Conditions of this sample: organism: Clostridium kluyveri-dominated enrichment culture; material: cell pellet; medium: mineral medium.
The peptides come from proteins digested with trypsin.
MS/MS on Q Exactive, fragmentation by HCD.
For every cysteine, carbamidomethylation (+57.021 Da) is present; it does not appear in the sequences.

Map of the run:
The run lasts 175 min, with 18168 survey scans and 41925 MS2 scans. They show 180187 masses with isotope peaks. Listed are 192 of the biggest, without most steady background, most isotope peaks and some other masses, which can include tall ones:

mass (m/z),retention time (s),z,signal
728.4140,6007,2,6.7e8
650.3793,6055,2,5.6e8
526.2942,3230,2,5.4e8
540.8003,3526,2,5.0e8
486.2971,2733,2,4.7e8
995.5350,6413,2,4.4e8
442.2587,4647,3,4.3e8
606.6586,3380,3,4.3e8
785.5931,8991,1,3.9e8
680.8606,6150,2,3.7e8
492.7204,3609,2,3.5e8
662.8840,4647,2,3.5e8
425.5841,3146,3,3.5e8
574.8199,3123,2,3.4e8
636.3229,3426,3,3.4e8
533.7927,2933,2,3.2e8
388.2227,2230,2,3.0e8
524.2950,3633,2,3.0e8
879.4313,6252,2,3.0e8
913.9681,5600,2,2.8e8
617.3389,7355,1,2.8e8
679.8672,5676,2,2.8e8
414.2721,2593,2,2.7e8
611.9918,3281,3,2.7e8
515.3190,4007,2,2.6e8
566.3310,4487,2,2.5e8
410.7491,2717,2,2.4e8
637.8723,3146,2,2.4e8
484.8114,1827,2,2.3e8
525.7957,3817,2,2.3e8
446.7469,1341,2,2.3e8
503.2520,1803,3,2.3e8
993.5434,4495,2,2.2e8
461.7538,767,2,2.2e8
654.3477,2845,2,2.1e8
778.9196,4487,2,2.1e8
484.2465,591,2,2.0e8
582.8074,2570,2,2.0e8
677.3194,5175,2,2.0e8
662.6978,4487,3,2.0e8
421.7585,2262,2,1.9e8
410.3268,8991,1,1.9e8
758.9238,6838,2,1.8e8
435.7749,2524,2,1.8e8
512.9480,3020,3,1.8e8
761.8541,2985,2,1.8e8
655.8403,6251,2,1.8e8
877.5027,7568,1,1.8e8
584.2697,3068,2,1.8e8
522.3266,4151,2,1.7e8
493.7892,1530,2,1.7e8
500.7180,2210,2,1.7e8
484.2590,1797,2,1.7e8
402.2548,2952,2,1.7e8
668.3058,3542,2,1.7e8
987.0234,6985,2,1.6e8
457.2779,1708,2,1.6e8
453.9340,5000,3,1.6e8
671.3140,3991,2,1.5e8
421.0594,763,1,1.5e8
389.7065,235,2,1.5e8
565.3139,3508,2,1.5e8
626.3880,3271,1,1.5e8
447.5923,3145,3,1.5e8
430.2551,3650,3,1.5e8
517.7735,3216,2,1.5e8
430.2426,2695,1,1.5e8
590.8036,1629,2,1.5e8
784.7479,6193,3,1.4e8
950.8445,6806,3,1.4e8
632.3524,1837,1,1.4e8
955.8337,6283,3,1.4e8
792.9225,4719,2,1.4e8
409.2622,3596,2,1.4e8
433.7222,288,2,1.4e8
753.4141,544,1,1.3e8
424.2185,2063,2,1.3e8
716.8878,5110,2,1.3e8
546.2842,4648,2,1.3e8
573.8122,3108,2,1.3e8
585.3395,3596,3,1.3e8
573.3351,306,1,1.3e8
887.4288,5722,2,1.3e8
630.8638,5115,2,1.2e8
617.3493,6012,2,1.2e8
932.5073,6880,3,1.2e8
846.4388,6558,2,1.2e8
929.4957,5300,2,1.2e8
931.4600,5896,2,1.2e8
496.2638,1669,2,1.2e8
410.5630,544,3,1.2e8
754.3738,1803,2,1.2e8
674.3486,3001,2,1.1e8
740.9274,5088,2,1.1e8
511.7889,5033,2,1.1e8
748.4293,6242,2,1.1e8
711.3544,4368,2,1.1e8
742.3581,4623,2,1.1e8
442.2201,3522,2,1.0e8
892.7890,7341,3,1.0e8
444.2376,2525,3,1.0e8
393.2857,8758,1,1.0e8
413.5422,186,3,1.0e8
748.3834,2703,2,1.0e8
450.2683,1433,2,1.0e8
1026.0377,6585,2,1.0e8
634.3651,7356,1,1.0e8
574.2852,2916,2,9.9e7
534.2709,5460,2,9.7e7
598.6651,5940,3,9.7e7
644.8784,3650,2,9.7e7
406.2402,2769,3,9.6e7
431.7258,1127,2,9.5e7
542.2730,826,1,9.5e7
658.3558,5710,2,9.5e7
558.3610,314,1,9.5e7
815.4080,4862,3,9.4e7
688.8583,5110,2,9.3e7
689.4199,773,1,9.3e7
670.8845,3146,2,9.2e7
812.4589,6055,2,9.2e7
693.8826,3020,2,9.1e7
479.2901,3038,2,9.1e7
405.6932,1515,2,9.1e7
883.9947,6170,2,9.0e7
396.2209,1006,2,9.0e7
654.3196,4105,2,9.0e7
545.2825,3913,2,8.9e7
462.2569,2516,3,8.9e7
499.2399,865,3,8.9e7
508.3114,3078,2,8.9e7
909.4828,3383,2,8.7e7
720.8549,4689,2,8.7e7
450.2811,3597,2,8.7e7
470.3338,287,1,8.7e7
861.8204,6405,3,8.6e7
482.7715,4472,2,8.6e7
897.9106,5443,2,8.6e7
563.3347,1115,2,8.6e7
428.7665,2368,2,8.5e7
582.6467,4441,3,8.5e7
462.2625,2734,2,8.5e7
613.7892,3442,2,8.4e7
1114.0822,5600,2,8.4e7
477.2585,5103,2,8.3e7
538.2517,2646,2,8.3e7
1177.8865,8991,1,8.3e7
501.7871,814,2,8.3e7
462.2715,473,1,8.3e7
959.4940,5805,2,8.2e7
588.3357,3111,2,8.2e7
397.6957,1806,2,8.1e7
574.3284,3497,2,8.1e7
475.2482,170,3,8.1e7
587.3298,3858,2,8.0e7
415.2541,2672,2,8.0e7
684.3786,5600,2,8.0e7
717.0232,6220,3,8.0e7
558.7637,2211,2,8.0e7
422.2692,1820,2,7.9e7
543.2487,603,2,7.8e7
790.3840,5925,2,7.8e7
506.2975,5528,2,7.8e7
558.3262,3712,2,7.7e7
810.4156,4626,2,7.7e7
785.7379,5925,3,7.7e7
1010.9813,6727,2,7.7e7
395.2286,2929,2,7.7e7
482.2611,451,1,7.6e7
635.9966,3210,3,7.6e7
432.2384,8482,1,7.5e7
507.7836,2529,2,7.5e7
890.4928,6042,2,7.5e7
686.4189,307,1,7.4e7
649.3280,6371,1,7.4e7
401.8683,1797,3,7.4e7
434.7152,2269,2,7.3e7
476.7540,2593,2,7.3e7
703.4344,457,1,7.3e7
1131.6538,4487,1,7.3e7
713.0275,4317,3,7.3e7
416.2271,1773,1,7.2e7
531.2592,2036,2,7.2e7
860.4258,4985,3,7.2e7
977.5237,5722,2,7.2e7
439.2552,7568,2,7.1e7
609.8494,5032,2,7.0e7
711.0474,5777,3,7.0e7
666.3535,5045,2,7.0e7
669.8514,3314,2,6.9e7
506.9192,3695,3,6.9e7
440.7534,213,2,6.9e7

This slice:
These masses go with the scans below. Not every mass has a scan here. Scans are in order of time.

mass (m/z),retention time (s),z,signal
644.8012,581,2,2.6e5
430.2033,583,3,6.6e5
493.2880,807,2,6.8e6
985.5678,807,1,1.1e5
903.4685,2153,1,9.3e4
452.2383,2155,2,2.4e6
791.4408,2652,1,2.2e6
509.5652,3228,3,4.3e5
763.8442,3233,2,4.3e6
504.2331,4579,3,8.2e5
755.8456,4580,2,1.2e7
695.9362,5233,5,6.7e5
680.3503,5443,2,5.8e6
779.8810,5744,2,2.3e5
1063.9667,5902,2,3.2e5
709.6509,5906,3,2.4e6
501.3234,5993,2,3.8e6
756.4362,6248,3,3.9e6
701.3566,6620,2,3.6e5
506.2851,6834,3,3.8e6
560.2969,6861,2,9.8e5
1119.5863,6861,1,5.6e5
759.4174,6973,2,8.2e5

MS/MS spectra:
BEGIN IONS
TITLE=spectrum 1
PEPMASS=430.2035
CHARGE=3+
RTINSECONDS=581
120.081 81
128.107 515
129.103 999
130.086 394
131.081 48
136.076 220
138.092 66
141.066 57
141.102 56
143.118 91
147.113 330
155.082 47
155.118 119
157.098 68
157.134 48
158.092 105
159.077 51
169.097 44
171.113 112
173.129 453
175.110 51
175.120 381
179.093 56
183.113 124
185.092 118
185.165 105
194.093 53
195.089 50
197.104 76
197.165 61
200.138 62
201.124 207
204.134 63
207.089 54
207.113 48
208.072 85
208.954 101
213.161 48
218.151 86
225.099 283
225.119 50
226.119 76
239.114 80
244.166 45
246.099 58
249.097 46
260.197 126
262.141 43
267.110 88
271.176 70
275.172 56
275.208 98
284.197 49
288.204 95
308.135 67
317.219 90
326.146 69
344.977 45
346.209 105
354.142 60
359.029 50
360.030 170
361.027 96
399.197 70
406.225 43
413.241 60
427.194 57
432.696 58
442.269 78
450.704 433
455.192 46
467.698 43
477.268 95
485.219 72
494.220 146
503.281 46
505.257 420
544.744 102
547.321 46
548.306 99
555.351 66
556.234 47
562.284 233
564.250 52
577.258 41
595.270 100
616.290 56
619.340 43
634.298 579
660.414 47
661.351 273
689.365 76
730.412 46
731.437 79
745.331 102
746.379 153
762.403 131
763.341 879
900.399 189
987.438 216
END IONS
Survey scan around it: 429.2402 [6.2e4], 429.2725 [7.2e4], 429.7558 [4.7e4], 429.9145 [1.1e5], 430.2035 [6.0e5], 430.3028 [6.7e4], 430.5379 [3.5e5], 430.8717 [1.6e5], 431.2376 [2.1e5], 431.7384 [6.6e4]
Peptide call: VTTSHEEGCIR
Assignment confidence: 0.99
Alternatives: none close
Peak annotations: y6 = 763.34 | y5 = 634.30 | a2 = 173.13 | y7²⁺ = 450.70 | y4 = 505.26 | y1 = 175.12 | y8 = 987.44 | b2 = 201.12 | y7 = 900.40 | y8²⁺ = 494.22 | b2-H2O = 183.11 | y1-NH3 = 158.09 | y9²⁺ = 544.74 | y6-H2O = 745.33 | y10²⁺ = 595.27 | y2 = 288.20 | y8-H2O²⁺ = 485.22 | y2-NH3 = 271.18 | int TSH = 326.15 | int TSH-H2O = 308.14 | int SHE = 354.14 | int TTSH = 427.19 | y5-H2O = 616.29 | int TSHE = 455.19

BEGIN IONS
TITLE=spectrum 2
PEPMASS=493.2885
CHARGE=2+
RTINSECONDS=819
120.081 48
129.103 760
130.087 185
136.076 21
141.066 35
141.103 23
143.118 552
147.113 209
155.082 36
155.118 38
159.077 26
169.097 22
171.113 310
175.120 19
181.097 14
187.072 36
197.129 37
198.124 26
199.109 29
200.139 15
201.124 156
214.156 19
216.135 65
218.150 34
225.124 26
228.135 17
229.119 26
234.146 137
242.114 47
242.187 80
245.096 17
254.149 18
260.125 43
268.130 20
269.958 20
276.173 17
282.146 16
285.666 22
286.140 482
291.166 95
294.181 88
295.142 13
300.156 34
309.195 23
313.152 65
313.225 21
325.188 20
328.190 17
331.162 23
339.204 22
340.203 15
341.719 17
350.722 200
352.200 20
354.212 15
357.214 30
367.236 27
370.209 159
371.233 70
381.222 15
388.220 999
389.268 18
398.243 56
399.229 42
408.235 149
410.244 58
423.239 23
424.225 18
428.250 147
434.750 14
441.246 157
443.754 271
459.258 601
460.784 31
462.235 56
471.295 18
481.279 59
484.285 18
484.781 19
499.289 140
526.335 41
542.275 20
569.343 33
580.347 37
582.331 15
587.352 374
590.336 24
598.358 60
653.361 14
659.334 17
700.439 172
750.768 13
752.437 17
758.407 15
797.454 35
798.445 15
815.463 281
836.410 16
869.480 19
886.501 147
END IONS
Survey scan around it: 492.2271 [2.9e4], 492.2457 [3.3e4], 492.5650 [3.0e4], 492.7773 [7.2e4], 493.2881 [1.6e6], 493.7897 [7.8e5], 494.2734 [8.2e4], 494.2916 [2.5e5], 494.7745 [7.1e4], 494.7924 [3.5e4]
Peptide call: VADLKAPGSK
Assignment confidence: 0.99
Alternatives: none close
Peak annotations: y4 = 388.22 | y1-H2O = 129.10 | y5 = 459.26 | a2 = 143.12 | b3 = 286.14 | y6 = 587.35 | b2 = 171.11 | y8 = 815.46 | y9²⁺ = 443.75 | y1 = 147.11 | y7²⁺ = 350.72 | y1-NH3 = 130.09 | y7 = 700.44 | y4-H2O = 370.21 | y5-H2O = 441.25 | int DL-CO = 201.12 | y8²⁺ = 408.24 | y9 = 886.50 | int ADLK = 428.25 | y2 = 234.15 | y3 = 291.17 | y6²⁺ = 294.18 | int LK = 242.19 | a4 = 371.23 | int APGS = 313.15 | y2-H2O = 216.14 | b6 = 598.36 | int PGS = 242.11 | b4 = 399.23 | b6-H2O = 580.35 | int PG = 155.08 | int AD = 187.07 | y8-H2O = 797.45 | int ADL = 300.16 | y6-H2O = 569.34 | int DLK = 357.21 | int AD-CO = 159.08 | int DL = 229.12 | int AP-CO = 141.10 | y6-NH3²⁺ = 285.67 | int AP = 169.10 | b7-H2O²⁺ = 339.20 | int LKA = 313.23 | b3-H2O = 268.13 | y9-NH3 = 869.48 | parent-H2O²⁺ = 484.29 | y7-H2O²⁺ = 341.72 | b8 = 752.44 | int KA = 200.14 | int KAPG = 354.21 | y8-NH3 = 798.45 | y9-H2O²⁺ = 434.75

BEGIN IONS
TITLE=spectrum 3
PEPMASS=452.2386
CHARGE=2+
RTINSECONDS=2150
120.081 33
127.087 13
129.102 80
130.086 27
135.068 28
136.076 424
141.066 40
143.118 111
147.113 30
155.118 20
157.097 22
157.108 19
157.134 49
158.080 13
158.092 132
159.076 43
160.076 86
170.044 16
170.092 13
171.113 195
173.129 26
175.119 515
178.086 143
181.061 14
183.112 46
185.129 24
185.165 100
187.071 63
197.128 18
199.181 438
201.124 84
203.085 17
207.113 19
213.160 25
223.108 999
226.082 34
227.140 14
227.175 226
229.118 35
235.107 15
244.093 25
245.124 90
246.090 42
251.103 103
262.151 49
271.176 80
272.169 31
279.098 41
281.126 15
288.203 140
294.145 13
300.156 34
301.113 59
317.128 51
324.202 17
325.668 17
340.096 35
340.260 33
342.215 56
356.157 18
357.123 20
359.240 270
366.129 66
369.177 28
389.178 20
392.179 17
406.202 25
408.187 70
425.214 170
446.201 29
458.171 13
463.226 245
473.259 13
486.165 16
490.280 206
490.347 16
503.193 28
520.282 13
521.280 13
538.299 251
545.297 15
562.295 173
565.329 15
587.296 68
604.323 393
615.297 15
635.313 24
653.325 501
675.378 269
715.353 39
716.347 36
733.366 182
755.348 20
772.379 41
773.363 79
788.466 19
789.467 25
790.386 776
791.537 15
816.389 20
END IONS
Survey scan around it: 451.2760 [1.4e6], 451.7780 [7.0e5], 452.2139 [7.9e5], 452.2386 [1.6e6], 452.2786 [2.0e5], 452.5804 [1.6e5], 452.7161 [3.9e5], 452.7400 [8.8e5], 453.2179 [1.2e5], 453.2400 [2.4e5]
Peptide call: LGENMAIR
Assignment confidence: 0.99
Alternatives: none close
Peak annotations: y7 = 790.39 | y1 = 175.12 | y5 = 604.32 | y3 = 359.24 | y4 = 490.28 | b2 = 171.11 | y6 = 733.37 | y2 = 288.20 | y1-NH3 = 158.09 | a2 = 143.12 | y2-NH3 = 271.18 | y7-NH3 = 773.36 | y5-NH3 = 587.30 | int GEN = 301.11 | y3-NH3 = 342.22 | int NMA = 317.13 | y7-H2O = 772.38 | y6-H2O = 715.35 | b3 = 300.16 | y1-H2O = 157.11

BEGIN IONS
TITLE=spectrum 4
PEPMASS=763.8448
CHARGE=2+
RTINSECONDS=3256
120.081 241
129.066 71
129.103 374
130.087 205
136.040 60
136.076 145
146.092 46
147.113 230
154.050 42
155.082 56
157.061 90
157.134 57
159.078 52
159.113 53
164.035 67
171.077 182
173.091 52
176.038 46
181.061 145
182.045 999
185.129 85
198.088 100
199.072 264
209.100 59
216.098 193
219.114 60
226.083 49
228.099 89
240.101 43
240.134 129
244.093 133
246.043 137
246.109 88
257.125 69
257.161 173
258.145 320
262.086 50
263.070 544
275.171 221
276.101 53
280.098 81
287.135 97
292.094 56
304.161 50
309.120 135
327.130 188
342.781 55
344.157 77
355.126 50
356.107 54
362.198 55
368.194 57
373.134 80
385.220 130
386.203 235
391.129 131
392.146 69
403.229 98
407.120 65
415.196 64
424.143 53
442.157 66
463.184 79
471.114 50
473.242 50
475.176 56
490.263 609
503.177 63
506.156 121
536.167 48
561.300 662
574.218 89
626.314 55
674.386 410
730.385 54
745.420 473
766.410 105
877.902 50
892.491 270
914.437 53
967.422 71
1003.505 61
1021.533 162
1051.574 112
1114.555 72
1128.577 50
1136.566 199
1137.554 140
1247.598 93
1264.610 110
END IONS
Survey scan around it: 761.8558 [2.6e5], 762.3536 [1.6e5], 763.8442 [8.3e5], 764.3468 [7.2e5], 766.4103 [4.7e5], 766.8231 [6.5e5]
Peptide call: DM[+15.9949]QDEFALASQQK
Assignment confidence: 0.99
Alternatives: none close
Peak annotations: y5 = 561.30 | y4 = 490.26 | b2 = 263.07 | y7 = 745.42 | y6 = 674.39 | y1-H2O = 129.10 | y2-NH3 = 258.15 | y8 = 892.49 | b2-CH4SO = 199.07 | Imm-F = 120.08 | y3-NH3 = 386.20 | y1 = 147.11 | y2 = 275.17 | y1-NH3 = 130.09 | y10 = 1136.57 | int SQ = 216.10 | b3-CH4SO = 327.13 | y2-H2O = 257.16 | y9 = 1021.53 | int QD = 244.09 | b3 = 391.13 | y3-H2O = 385.22 | b4 = 506.16 | y11 = 1264.61 | int SQ-H2O = 198.09 | y3 = 403.23 | int ASQ = 287.14 | y11-NH3 = 1247.60 | int AL = 185.13 | int QDE = 373.13 | int DEFA = 463.18 | int SQQ = 344.16 | int QQ = 257.13 | int DEF = 392.15 | b4-CH4SO = 442.16 | int ASQQ = 415.20 | int FA = 219.11 | int AL-CO = 157.13 | int M[+15.9949]Q = 276.10 | int AS = 159.08 | int QDE-H2O = 355.13

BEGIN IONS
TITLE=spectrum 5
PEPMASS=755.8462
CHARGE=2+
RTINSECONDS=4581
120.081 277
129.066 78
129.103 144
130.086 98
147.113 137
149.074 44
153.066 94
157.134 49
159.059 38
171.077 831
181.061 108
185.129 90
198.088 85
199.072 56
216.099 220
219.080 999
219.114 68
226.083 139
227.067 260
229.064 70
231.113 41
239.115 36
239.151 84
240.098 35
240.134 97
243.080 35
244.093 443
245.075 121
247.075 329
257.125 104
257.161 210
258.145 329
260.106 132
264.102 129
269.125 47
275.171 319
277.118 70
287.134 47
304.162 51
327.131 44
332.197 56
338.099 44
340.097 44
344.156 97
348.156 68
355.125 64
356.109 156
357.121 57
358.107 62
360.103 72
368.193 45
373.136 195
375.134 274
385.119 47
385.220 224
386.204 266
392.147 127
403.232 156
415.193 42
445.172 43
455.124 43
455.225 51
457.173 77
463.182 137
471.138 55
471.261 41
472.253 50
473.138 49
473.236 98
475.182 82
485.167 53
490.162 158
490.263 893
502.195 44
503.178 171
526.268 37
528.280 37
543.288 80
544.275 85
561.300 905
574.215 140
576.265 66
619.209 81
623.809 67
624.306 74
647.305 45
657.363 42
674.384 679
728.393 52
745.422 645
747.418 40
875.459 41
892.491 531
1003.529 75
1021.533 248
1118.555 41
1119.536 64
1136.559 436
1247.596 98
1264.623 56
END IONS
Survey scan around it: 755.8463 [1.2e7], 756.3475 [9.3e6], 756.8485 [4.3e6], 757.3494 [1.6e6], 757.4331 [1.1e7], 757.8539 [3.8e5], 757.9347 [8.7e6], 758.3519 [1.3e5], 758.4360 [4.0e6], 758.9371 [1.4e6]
Against scan 4, the neutral mass is about 16.00 Da lighter. Shared peaks include scan 4's y4, y5, y6, y7, y8, y9, y10 and y11. Shifted by that mass: that scan's b2 to 247.08, b3 to 375.13, b4 to 490.16.
Peptide call: DMQDEFALASQQK
Assignment confidence: 0.99
Alternatives: none close
Peak annotations: a2 = 219.08 | y5 = 561.30 | y4 = 490.26 | y6 = 674.38 | y7 = 745.42 | y8 = 892.49 | int QD = 244.09 | y10 = 1136.56 | y2-NH3 = 258.15 | b2 = 247.08 | y2 = 275.17 | Imm-F = 120.08 | b3 = 375.13 | y3-NH3 = 386.20 | int DE-H2O = 227.07 | y9 = 1021.53 | y3-H2O = 385.22 | int SQ = 216.10 | y2-H2O = 257.16 | int QDE = 373.14 | b4 = 490.16 | y3 = 403.23 | y1-H2O = 129.10 | int DEFA = 463.18 | y1 = 147.11 | int MQ = 260.11 | int DEF = 392.15 | int DE = 245.08 | int QQ = 257.13 | y1-NH3 = 130.09 | y11-NH3 = 1247.60 | y4-NH3 = 473.24 | int SQQ = 344.16 | int AL = 185.13 | y5-NH3 = 544.28 | int SQ-H2O = 198.09 | b5 = 619.21 | y5-H2O = 543.29 | y9-H2O = 1003.53 | y11-NH3²⁺ = 624.31 | b2-H2O = 229.06 | int EF = 277.12 | int FA = 219.11 | int EFA = 348.16 | y11-H2O²⁺ = 623.81 | int QDE-H2O = 355.13 | y10-NH3 = 1119.54 | b3-NH3 = 358.11 | b3-H2O = 357.12 | y11 = 1264.62 | int FAL = 332.20 | y7-NH3 = 728.39 | y4-H2O = 472.25 | int AL-CO = 157.13 | b4-NH3 = 473.14 | int ASQ-H2O = 269.13 | int ASQ = 287.13 | int ASQQ = 415.19 | y6-NH3 = 657.36 | y8-NH3 = 875.46 | y10-H2O = 1118.56

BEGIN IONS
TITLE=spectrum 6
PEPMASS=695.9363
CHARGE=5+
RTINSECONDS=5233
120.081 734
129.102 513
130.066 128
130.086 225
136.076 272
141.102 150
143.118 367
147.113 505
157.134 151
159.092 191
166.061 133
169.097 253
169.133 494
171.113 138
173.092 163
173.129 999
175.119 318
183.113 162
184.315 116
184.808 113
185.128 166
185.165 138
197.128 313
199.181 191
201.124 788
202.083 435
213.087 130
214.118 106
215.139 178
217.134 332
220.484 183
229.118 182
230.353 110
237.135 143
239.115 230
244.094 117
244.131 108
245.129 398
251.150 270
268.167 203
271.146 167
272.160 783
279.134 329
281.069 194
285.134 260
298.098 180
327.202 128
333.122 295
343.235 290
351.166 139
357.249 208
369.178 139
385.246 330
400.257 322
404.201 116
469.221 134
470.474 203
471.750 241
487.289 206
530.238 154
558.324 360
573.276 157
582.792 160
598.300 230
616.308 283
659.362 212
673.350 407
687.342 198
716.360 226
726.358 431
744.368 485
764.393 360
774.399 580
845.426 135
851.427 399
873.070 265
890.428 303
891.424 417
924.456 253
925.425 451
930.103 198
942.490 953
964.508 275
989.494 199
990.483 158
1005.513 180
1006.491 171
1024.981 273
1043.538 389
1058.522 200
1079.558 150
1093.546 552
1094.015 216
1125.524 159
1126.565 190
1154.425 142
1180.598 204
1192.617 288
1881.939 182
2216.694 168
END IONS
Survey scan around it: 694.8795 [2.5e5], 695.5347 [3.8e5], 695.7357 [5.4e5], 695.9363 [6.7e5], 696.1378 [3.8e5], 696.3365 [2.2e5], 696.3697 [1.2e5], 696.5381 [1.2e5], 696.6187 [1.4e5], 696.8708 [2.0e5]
Peptide call: FPVGGTGAGISNMVHTQGWVHCHTPATDASGPVK picked at isotope +2
Assignment confidence: 0.98
Alternatives: none close
Peak annotations: y10 = 942.49 | Imm-F = 120.08 | y8 = 774.40 | y1-H2O = 129.10 | y1 = 147.11 | b9 = 744.37 | b9-H2O = 726.36 | y7 = 673.35 | b2 = 245.13 | y11 = 1043.54 | y6 = 558.32 | a2 = 217.13 | y4 = 400.26 | int SNM = 333.12 | y3 = 343.24 | b7 = 616.31 | y19²⁺ = 1024.98 | y24³⁺ = 873.07 | y10²⁺ = 471.75 | b7-H2O = 598.30 | y1-NH3 = 130.09 | y5 = 487.29 | y12 = 1180.60 | b12 = 1058.52 | b8 = 687.34 | Imm-W = 159.09 | b20-NH3²⁺ = 990.48 | y9 = 845.43 | int MVHT = 469.22 | int VGG = 214.12

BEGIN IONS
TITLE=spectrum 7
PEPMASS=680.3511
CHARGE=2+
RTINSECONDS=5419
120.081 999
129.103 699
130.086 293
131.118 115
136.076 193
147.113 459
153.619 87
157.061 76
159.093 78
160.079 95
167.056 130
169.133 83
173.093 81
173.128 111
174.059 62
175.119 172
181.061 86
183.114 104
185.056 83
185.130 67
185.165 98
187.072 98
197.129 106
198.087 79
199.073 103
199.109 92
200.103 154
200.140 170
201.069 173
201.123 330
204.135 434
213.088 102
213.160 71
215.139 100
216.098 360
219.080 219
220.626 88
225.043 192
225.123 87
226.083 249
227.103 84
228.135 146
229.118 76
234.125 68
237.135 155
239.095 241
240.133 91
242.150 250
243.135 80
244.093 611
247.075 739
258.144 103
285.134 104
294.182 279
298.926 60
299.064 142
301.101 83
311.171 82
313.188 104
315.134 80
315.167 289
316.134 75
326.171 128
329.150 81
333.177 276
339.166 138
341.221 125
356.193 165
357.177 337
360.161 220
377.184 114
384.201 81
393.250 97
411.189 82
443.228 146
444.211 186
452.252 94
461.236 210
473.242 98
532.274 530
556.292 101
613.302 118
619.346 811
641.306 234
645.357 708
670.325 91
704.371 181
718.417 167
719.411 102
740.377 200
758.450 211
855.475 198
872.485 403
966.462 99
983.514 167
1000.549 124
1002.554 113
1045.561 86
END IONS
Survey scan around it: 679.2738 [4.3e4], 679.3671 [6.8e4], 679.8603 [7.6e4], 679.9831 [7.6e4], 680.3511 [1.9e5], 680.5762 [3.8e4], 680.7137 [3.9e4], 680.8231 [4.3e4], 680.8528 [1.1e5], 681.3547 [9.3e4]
Peptide call: MDLQNILAQEGK
Assignment confidence: 0.99
Alternatives: none close
Peak annotations: b2 = 247.08 | y6 = 645.36 | y1-H2O = 129.10 | y5 = 532.27 | y1 = 147.11 | y2 = 204.14 | y8 = 872.49 | int DLQ = 357.18 | y1-NH3 = 130.09 | y3-H2O = 315.17 | y3 = 333.18 | b3 = 360.16 | a2 = 219.08 | y7 = 758.45 | y4 = 461.24 | y4-NH3 = 444.21 | y9-NH3 = 983.51 | int LQN = 356.19 | y4-H2O = 443.23 | int NIL = 341.22 | y9 = 1000.55 | int LAQ = 313.19

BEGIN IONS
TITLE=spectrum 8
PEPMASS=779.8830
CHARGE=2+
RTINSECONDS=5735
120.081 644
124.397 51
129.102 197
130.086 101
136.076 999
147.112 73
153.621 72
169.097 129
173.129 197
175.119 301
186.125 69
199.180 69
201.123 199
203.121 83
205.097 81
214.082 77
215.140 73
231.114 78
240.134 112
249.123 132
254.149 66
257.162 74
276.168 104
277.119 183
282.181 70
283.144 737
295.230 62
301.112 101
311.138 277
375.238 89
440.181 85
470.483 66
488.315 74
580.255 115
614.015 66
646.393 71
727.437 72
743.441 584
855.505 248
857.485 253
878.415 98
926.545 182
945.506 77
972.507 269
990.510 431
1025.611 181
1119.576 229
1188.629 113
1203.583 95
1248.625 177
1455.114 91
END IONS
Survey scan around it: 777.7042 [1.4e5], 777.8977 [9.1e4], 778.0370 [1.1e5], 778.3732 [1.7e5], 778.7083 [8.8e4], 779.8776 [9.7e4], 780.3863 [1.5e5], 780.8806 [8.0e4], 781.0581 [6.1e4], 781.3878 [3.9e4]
Peptide call: YFEFDNPGTIVTR
Assignment confidence: 0.99
Alternatives: none close
Peak annotations: Imm-Y = 136.08 | a2 = 283.14 | Imm-F = 120.08 | y7 = 743.44 | y1 = 175.12 | b2 = 311.14 | y9 = 972.51 | y8 = 857.49 | y10 = 1119.58 | int VT = 201.12 | int VT-CO = 173.13 | int FE = 277.12 | y11 = 1248.63 | int FE-CO = 249.12 | y2 = 276.17 | y3 = 375.24 | b3 = 440.18 | y4 = 488.32 | int TI = 215.14 | y6 = 646.39

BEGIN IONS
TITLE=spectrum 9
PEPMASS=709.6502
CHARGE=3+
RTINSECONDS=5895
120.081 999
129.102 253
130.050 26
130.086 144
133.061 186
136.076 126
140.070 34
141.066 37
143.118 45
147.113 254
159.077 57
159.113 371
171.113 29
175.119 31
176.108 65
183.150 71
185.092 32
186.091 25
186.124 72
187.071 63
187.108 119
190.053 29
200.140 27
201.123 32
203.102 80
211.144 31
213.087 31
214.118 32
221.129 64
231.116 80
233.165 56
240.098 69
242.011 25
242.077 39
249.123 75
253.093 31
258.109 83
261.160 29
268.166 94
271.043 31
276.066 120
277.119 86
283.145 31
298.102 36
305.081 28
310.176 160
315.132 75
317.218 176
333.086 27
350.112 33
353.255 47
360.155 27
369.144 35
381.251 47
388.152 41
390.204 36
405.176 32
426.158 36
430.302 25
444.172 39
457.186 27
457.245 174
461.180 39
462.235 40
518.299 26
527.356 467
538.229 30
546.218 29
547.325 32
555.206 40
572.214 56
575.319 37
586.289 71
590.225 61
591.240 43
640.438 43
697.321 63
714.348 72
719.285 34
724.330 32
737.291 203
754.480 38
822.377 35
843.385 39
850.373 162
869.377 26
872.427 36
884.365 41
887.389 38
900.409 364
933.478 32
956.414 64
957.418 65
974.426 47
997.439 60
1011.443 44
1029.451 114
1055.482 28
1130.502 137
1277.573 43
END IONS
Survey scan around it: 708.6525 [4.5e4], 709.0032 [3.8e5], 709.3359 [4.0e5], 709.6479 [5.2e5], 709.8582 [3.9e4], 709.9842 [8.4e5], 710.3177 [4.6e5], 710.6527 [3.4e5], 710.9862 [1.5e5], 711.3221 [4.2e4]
Peptide call: DCGKEFIFTEGEQEFYK
Assignment confidence: 0.99
Alternatives: none close
Peak annotations: Imm-F = 120.08 | y7 = 900.41 | y1 = 147.11 | y1-H2O = 129.10 | b6 = 737.29 | y3 = 457.25 | b7 = 850.37 | y2 = 310.18 | y1-NH3 = 130.09 | y9 = 1130.50 | Imm-Y = 136.08 | b2 = 276.07 | y8 = 1029.45 | int EF = 277.12 | int EQ = 258.11 | int FT = 249.12 | int GEQ = 315.13 | y5 = 714.35 | int GK = 186.12 | y4 = 586.29 | int EQ-H2O = 240.10 | int FT-CO = 221.13 | y5-NH3 = 697.32 | int EG = 187.07 | b5 = 590.23 | b8 = 997.44 | int EG-CO = 159.08 | int FI-CO = 233.17 | b5-H2O = 572.21 | y8-H2O = 1011.44 | y10 = 1277.57 | int GKEF = 462.24 | y6 = 843.39 | int EGEQ = 444.17 | b4 = 461.18 | int EFI = 390.20 | a7 = 822.38 | b6²⁺ = 369.14 | b6-H2O = 719.29 | int QEF = 405.18 | int FI = 261.16 | b3 = 333.09 | int KEFI = 518.30

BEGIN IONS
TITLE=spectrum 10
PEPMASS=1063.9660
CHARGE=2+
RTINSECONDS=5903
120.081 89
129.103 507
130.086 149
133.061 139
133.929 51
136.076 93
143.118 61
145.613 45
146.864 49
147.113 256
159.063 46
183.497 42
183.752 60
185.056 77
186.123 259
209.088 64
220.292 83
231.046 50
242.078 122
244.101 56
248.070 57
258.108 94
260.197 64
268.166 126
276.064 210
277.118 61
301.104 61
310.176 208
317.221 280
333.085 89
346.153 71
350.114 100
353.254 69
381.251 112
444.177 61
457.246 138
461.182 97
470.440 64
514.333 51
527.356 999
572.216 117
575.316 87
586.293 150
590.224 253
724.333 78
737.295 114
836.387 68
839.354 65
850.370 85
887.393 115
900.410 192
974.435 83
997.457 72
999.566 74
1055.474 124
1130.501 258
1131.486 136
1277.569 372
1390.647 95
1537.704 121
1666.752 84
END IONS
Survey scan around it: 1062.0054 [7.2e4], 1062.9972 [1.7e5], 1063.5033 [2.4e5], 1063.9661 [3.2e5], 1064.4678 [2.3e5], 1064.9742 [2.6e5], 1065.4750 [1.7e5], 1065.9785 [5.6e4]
The same neutral mass as scan 9, at another charge and at about the same time. Shared peaks include that scan's b8, y1, y2, y3, y4, y7, y9 and y10.
Peptide call: DCGKEFIFTEGEQEFYK
Assignment confidence: 0.90
Alternatives: none close
Peak annotations: y1-H2O = 129.10 | y10 = 1277.57 | int GK = 186.12 | y9 = 1130.50 | y1 = 147.11 | b5 = 590.22 | b2 = 276.06 | y2 = 310.18 | y7 = 900.41 | y4 = 586.29 | y1-NH3 = 130.09 | y3 = 457.25 | parent-NH3²⁺ = 1055.47 | y12 = 1537.70 | b5-H2O = 572.22 | b6 = 737.30 | b4 = 461.18 | y11 = 1390.65 | int EQ = 258.11 | Imm-Y = 136.08 | Imm-F = 120.08 | b3 = 333.09 | b7 = 850.37 | y13 = 1666.75 | b8 = 997.46 | int CGK = 346.15 | int EF = 277.12 | a2 = 248.07

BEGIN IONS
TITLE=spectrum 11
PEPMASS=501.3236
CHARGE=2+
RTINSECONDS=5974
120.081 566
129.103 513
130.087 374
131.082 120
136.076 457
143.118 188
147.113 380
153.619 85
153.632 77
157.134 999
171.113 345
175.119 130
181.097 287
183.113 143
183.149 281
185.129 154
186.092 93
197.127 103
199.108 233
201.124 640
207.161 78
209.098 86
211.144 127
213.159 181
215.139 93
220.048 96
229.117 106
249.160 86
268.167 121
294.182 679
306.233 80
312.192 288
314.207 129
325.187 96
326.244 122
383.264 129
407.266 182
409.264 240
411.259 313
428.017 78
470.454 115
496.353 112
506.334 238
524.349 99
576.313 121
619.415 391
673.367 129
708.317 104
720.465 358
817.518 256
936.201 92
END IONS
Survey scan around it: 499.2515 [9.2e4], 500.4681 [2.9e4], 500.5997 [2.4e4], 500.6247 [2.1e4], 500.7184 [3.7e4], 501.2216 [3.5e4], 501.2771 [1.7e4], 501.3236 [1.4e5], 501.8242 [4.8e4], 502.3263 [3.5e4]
Peptide call: AIPTLVLFK
Assignment confidence: 0.99
Alternatives: none close
Peak annotations: a2 = 157.13 | y2 = 294.18 | Imm-F = 120.08 | y1-H2O = 129.10 | y5 = 619.42 | y1 = 147.11 | y1-NH3 = 130.09 | y6 = 720.47 | int PT-CO = 171.11 | int PTLV = 411.26 | int IPT = 312.19 | int PT-H2O = 181.10 | int IP-CO = 183.15 | y7 = 817.52 | y7²⁺ = 409.26 | y4 = 506.33 | int PT = 199.11 | y3 = 407.27 | int LV = 213.16 | b2 = 185.13 | int TLV = 314.21 | int IP = 211.14 | int LVL = 326.24 | int TL-H2O = 197.13 | int PTLVL = 524.35 | int TL = 215.14

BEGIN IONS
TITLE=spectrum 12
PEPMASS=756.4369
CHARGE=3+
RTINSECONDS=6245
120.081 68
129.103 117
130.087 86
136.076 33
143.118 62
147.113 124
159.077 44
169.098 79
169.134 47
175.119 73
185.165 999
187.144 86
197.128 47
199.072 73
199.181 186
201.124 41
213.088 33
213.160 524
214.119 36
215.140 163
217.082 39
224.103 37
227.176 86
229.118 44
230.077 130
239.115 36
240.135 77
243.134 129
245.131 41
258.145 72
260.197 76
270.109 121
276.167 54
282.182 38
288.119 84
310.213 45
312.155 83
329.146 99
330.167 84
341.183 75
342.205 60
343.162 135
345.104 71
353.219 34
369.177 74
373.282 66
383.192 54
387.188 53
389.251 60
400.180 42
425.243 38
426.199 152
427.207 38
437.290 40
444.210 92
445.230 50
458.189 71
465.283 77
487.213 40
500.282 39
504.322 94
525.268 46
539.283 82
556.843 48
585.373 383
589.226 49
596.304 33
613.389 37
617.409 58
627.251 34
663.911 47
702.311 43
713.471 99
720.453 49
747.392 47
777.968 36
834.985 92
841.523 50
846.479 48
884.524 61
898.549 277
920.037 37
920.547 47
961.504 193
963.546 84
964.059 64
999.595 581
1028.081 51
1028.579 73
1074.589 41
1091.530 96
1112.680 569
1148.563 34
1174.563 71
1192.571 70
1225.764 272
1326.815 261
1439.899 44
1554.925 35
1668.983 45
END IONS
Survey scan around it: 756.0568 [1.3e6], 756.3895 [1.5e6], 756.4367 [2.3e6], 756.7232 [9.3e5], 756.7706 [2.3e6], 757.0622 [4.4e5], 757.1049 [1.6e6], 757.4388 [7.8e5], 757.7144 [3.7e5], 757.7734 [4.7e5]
Peptide call: VLESAVNDLTIITGQKPVLTR
Assignment confidence: 0.99
Alternatives: none close
Peak annotations: a2 = 185.17 | y9 = 999.60 | y10 = 1112.68 | b2 = 213.16 | y5 = 585.37 | y8 = 898.55 | y11 = 1225.76 | y12 = 1326.82 | int II-CO = 199.18 | int LT = 215.14 | int NDL = 343.16 | int ND = 230.08 | int LE = 243.13 | int ESA-H2O = 270.11 | y6 = 713.47 | int VND = 329.15 | int NDLT = 444.21 | y15²⁺ = 834.99 | int II = 227.18 | int LT-CO = 187.14 | int ESA = 288.12 | int LES = 330.17 | int LES-H2O = 312.16 | int SAV-H2O = 240.14 | y19²⁺+i = 1028.58 | int ES-H2O = 199.07 | y1 = 175.12 | int SAV = 258.15 | y16²⁺ = 884.52 | b3 = 342.21 | y3 = 389.25 | y2 = 276.17 | int ESAV = 387.19 | y19²⁺ = 1028.08 | y7 = 841.52 | y13²⁺ = 720.45 | y10²⁺ = 556.84 | int PV = 197.13 | y12²⁺ = 663.91 | int PV-CO = 169.13 | int PVL = 310.21 | y15 = 1668.98 | int DL = 229.12 | int SA = 159.08 | y13 = 1439.90 | int DL-CO = 201.12 | int ES = 217.08 | y11²⁺ = 613.39 | y17²⁺ = 920.04 | int VN = 214.12 | y14²⁺ = 777.97 | y14 = 1554.93

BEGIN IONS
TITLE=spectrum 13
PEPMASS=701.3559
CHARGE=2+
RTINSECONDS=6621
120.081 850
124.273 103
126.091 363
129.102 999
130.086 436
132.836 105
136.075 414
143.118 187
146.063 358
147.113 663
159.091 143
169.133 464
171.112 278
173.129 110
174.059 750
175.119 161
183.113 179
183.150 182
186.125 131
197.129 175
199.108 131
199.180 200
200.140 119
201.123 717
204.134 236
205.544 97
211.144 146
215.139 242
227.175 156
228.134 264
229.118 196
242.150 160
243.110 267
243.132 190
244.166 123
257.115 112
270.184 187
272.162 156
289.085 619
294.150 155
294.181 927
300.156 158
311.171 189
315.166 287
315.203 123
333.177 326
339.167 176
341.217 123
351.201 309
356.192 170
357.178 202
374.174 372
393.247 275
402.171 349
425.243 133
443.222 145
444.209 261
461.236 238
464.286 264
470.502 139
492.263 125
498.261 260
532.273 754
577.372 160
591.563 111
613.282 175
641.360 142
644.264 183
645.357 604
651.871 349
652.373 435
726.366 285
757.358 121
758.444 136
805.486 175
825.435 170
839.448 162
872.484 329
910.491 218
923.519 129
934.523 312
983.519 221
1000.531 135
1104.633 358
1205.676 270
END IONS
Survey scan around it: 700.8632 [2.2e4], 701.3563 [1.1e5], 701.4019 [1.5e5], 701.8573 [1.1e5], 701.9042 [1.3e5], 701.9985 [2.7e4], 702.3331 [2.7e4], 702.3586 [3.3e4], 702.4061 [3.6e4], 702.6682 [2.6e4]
Compared with scan 7, this peptide measures about 42.01 Da heavier. Recurring here: scan 7's y1, y2, y3, y4, y5, y6, y7 and y8. Moved by the same mass: that scan's b2 to 289.09, b3 to 402.17.
Peptide call: [+42.0106]-MDLQNILAQEGK
Assignment confidence: 0.99
Alternatives: none close
Peak annotations: y1-H2O = 129.10 | y5 = 532.27 | b1 = 174.06 | y1 = 147.11 | b2 = 289.09 | y6 = 645.36 | y1-NH3 = 130.09 | a3 = 374.17 | a1 = 146.06 | b3 = 402.17 | y8 = 872.48 | y3 = 333.18 | y3-H2O = 315.17 | y4-NH3 = 444.21 | y4 = 461.24 | y2 = 204.13 | y9-NH3 = 983.52 | int DLQ = 357.18 | int LQN = 356.19 | y4-H2O = 443.22 | y7 = 758.44 | y2-H2O = 186.13 | y9-NH3²⁺ = 492.26 | int NIL = 341.22 | b6 = 757.36

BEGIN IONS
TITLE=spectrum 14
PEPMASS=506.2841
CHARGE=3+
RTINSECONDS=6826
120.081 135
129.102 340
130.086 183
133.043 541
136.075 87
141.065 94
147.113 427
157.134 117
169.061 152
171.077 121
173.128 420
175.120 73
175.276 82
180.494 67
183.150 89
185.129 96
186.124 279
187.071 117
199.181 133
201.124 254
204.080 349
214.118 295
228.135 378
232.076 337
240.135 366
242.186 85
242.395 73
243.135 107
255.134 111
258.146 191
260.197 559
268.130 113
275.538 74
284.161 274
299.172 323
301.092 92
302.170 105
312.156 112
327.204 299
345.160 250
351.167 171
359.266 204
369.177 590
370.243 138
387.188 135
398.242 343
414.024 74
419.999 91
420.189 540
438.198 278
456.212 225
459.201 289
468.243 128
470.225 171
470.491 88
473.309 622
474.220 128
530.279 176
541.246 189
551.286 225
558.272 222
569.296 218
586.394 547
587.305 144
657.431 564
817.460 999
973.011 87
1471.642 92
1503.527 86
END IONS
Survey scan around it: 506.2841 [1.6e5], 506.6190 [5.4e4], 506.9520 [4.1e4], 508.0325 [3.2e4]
Peptide call: EGVTSLICAINVLK
Assignment confidence: 0.99
Alternatives: none close
Peak annotations: y7 = 817.46 | y4 = 473.31 | b4-H2O = 369.18 | y6 = 657.43 | y2 = 260.20 | y5 = 586.39 | Imm-C(cam) = 133.04 | y1 = 147.11 | int AINV = 398.24 | y1-H2O = 129.10 | int AIN = 299.17 | int INV = 327.20 | int CAIN = 459.20 | int TSL-H2O = 284.16 | int ICA = 345.16 | b5-H2O = 456.21 | b6-H2O = 569.30 | y3 = 359.27 | a3 = 258.15 | y1-NH3 = 130.09 | b2-H2O = 169.06 | b6 = 587.31 | b4 = 387.19 | b5 = 474.22 | b2 = 187.07 | b3-H2O = 268.13 | int TSL = 302.17 | y2-H2O = 242.19

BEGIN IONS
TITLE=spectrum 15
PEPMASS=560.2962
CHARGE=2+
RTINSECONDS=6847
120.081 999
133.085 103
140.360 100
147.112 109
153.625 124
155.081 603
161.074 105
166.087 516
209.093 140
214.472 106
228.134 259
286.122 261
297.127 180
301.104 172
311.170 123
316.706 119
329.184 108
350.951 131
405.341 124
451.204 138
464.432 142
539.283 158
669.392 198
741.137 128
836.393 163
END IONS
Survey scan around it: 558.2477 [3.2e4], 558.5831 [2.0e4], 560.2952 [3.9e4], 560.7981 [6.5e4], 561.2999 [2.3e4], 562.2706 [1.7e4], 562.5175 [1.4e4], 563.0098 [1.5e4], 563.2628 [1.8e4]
Peptide call: LTGGLNIPGMF
Assignment confidence: 0.90
Alternatives: none close
Peak annotations: Imm-F = 120.08 | int PG = 155.08 | y1 = 166.09 | int PGM = 286.12 | int LN = 228.13 | b7 = 669.39 | y2 = 297.13 | b6-NH3 = 539.28 | y4 = 451.20 | b4-H2O = 311.17 | b4 = 329.18

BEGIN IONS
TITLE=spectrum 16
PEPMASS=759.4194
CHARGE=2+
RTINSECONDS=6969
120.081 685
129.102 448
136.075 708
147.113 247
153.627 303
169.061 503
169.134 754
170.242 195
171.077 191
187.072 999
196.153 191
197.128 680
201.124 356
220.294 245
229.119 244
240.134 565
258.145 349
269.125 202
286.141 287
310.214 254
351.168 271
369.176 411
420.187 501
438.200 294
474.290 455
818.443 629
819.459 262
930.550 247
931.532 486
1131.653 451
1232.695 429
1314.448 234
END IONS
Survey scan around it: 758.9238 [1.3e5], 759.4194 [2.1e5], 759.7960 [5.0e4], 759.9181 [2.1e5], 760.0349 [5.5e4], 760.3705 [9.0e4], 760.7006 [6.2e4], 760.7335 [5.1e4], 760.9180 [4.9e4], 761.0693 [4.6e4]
Compared with scan 14, this peptide measures about 0.99 Da heavier. Recurring here: that scan's b2 and y1. Shifted by that mass: scan 14's y7 to 818.44.
Peptide call: EGVTSLICAIN[+0.9840]VLK
Assignment confidence: 0.95
Alternatives: none close
Peak annotations: b2 = 187.07 | y7 = 818.44 | b2-H2O = 169.06 | y8 = 931.53 | y4 = 474.29 | y10 = 1131.65 | y1-H2O = 129.10 | y11 = 1232.70 | b4-H2O = 369.18 | int VT = 201.12 | a3 = 258.15 | b3 = 286.14 | y1 = 147.11 | int IN[+0.9840] = 229.12

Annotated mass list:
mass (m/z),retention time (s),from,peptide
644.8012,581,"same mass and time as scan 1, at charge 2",VTTSHEEGCIR
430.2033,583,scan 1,VTTSHEEGCIR
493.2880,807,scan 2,VADLKAPGSK
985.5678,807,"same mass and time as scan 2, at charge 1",VADLKAPGSK
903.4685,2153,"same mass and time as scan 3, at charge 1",LGENMAIR
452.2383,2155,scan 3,LGENMAIR
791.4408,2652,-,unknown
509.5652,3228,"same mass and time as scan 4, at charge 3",DM[+15.9949]QDEFALASQQK
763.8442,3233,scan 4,DM[+15.9949]QDEFALASQQK
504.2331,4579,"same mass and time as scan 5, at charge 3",DMQDEFALASQQK
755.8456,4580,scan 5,DMQDEFALASQQK
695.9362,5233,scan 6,FPVGGTGAGISNMVHTQGWVHCHTPATDASGPVK picked at isotope +2
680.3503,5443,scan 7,MDLQNILAQEGK
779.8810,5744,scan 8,YFEFDNPGTIVTR
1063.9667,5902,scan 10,DCGKEFIFTEGEQEFYK
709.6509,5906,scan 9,DCGKEFIFTEGEQEFYK
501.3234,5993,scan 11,AIPTLVLFK
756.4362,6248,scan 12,VLESAVNDLTIITGQKPVLTR
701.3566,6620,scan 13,[+42.0106]-MDLQNILAQEGK
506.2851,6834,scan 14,EGVTSLICAINVLK
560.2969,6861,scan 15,LTGGLNIPGMF
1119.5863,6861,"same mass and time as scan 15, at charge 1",LTGGLNIPGMF
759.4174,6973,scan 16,EGVTSLICAIN[+0.9840]VLK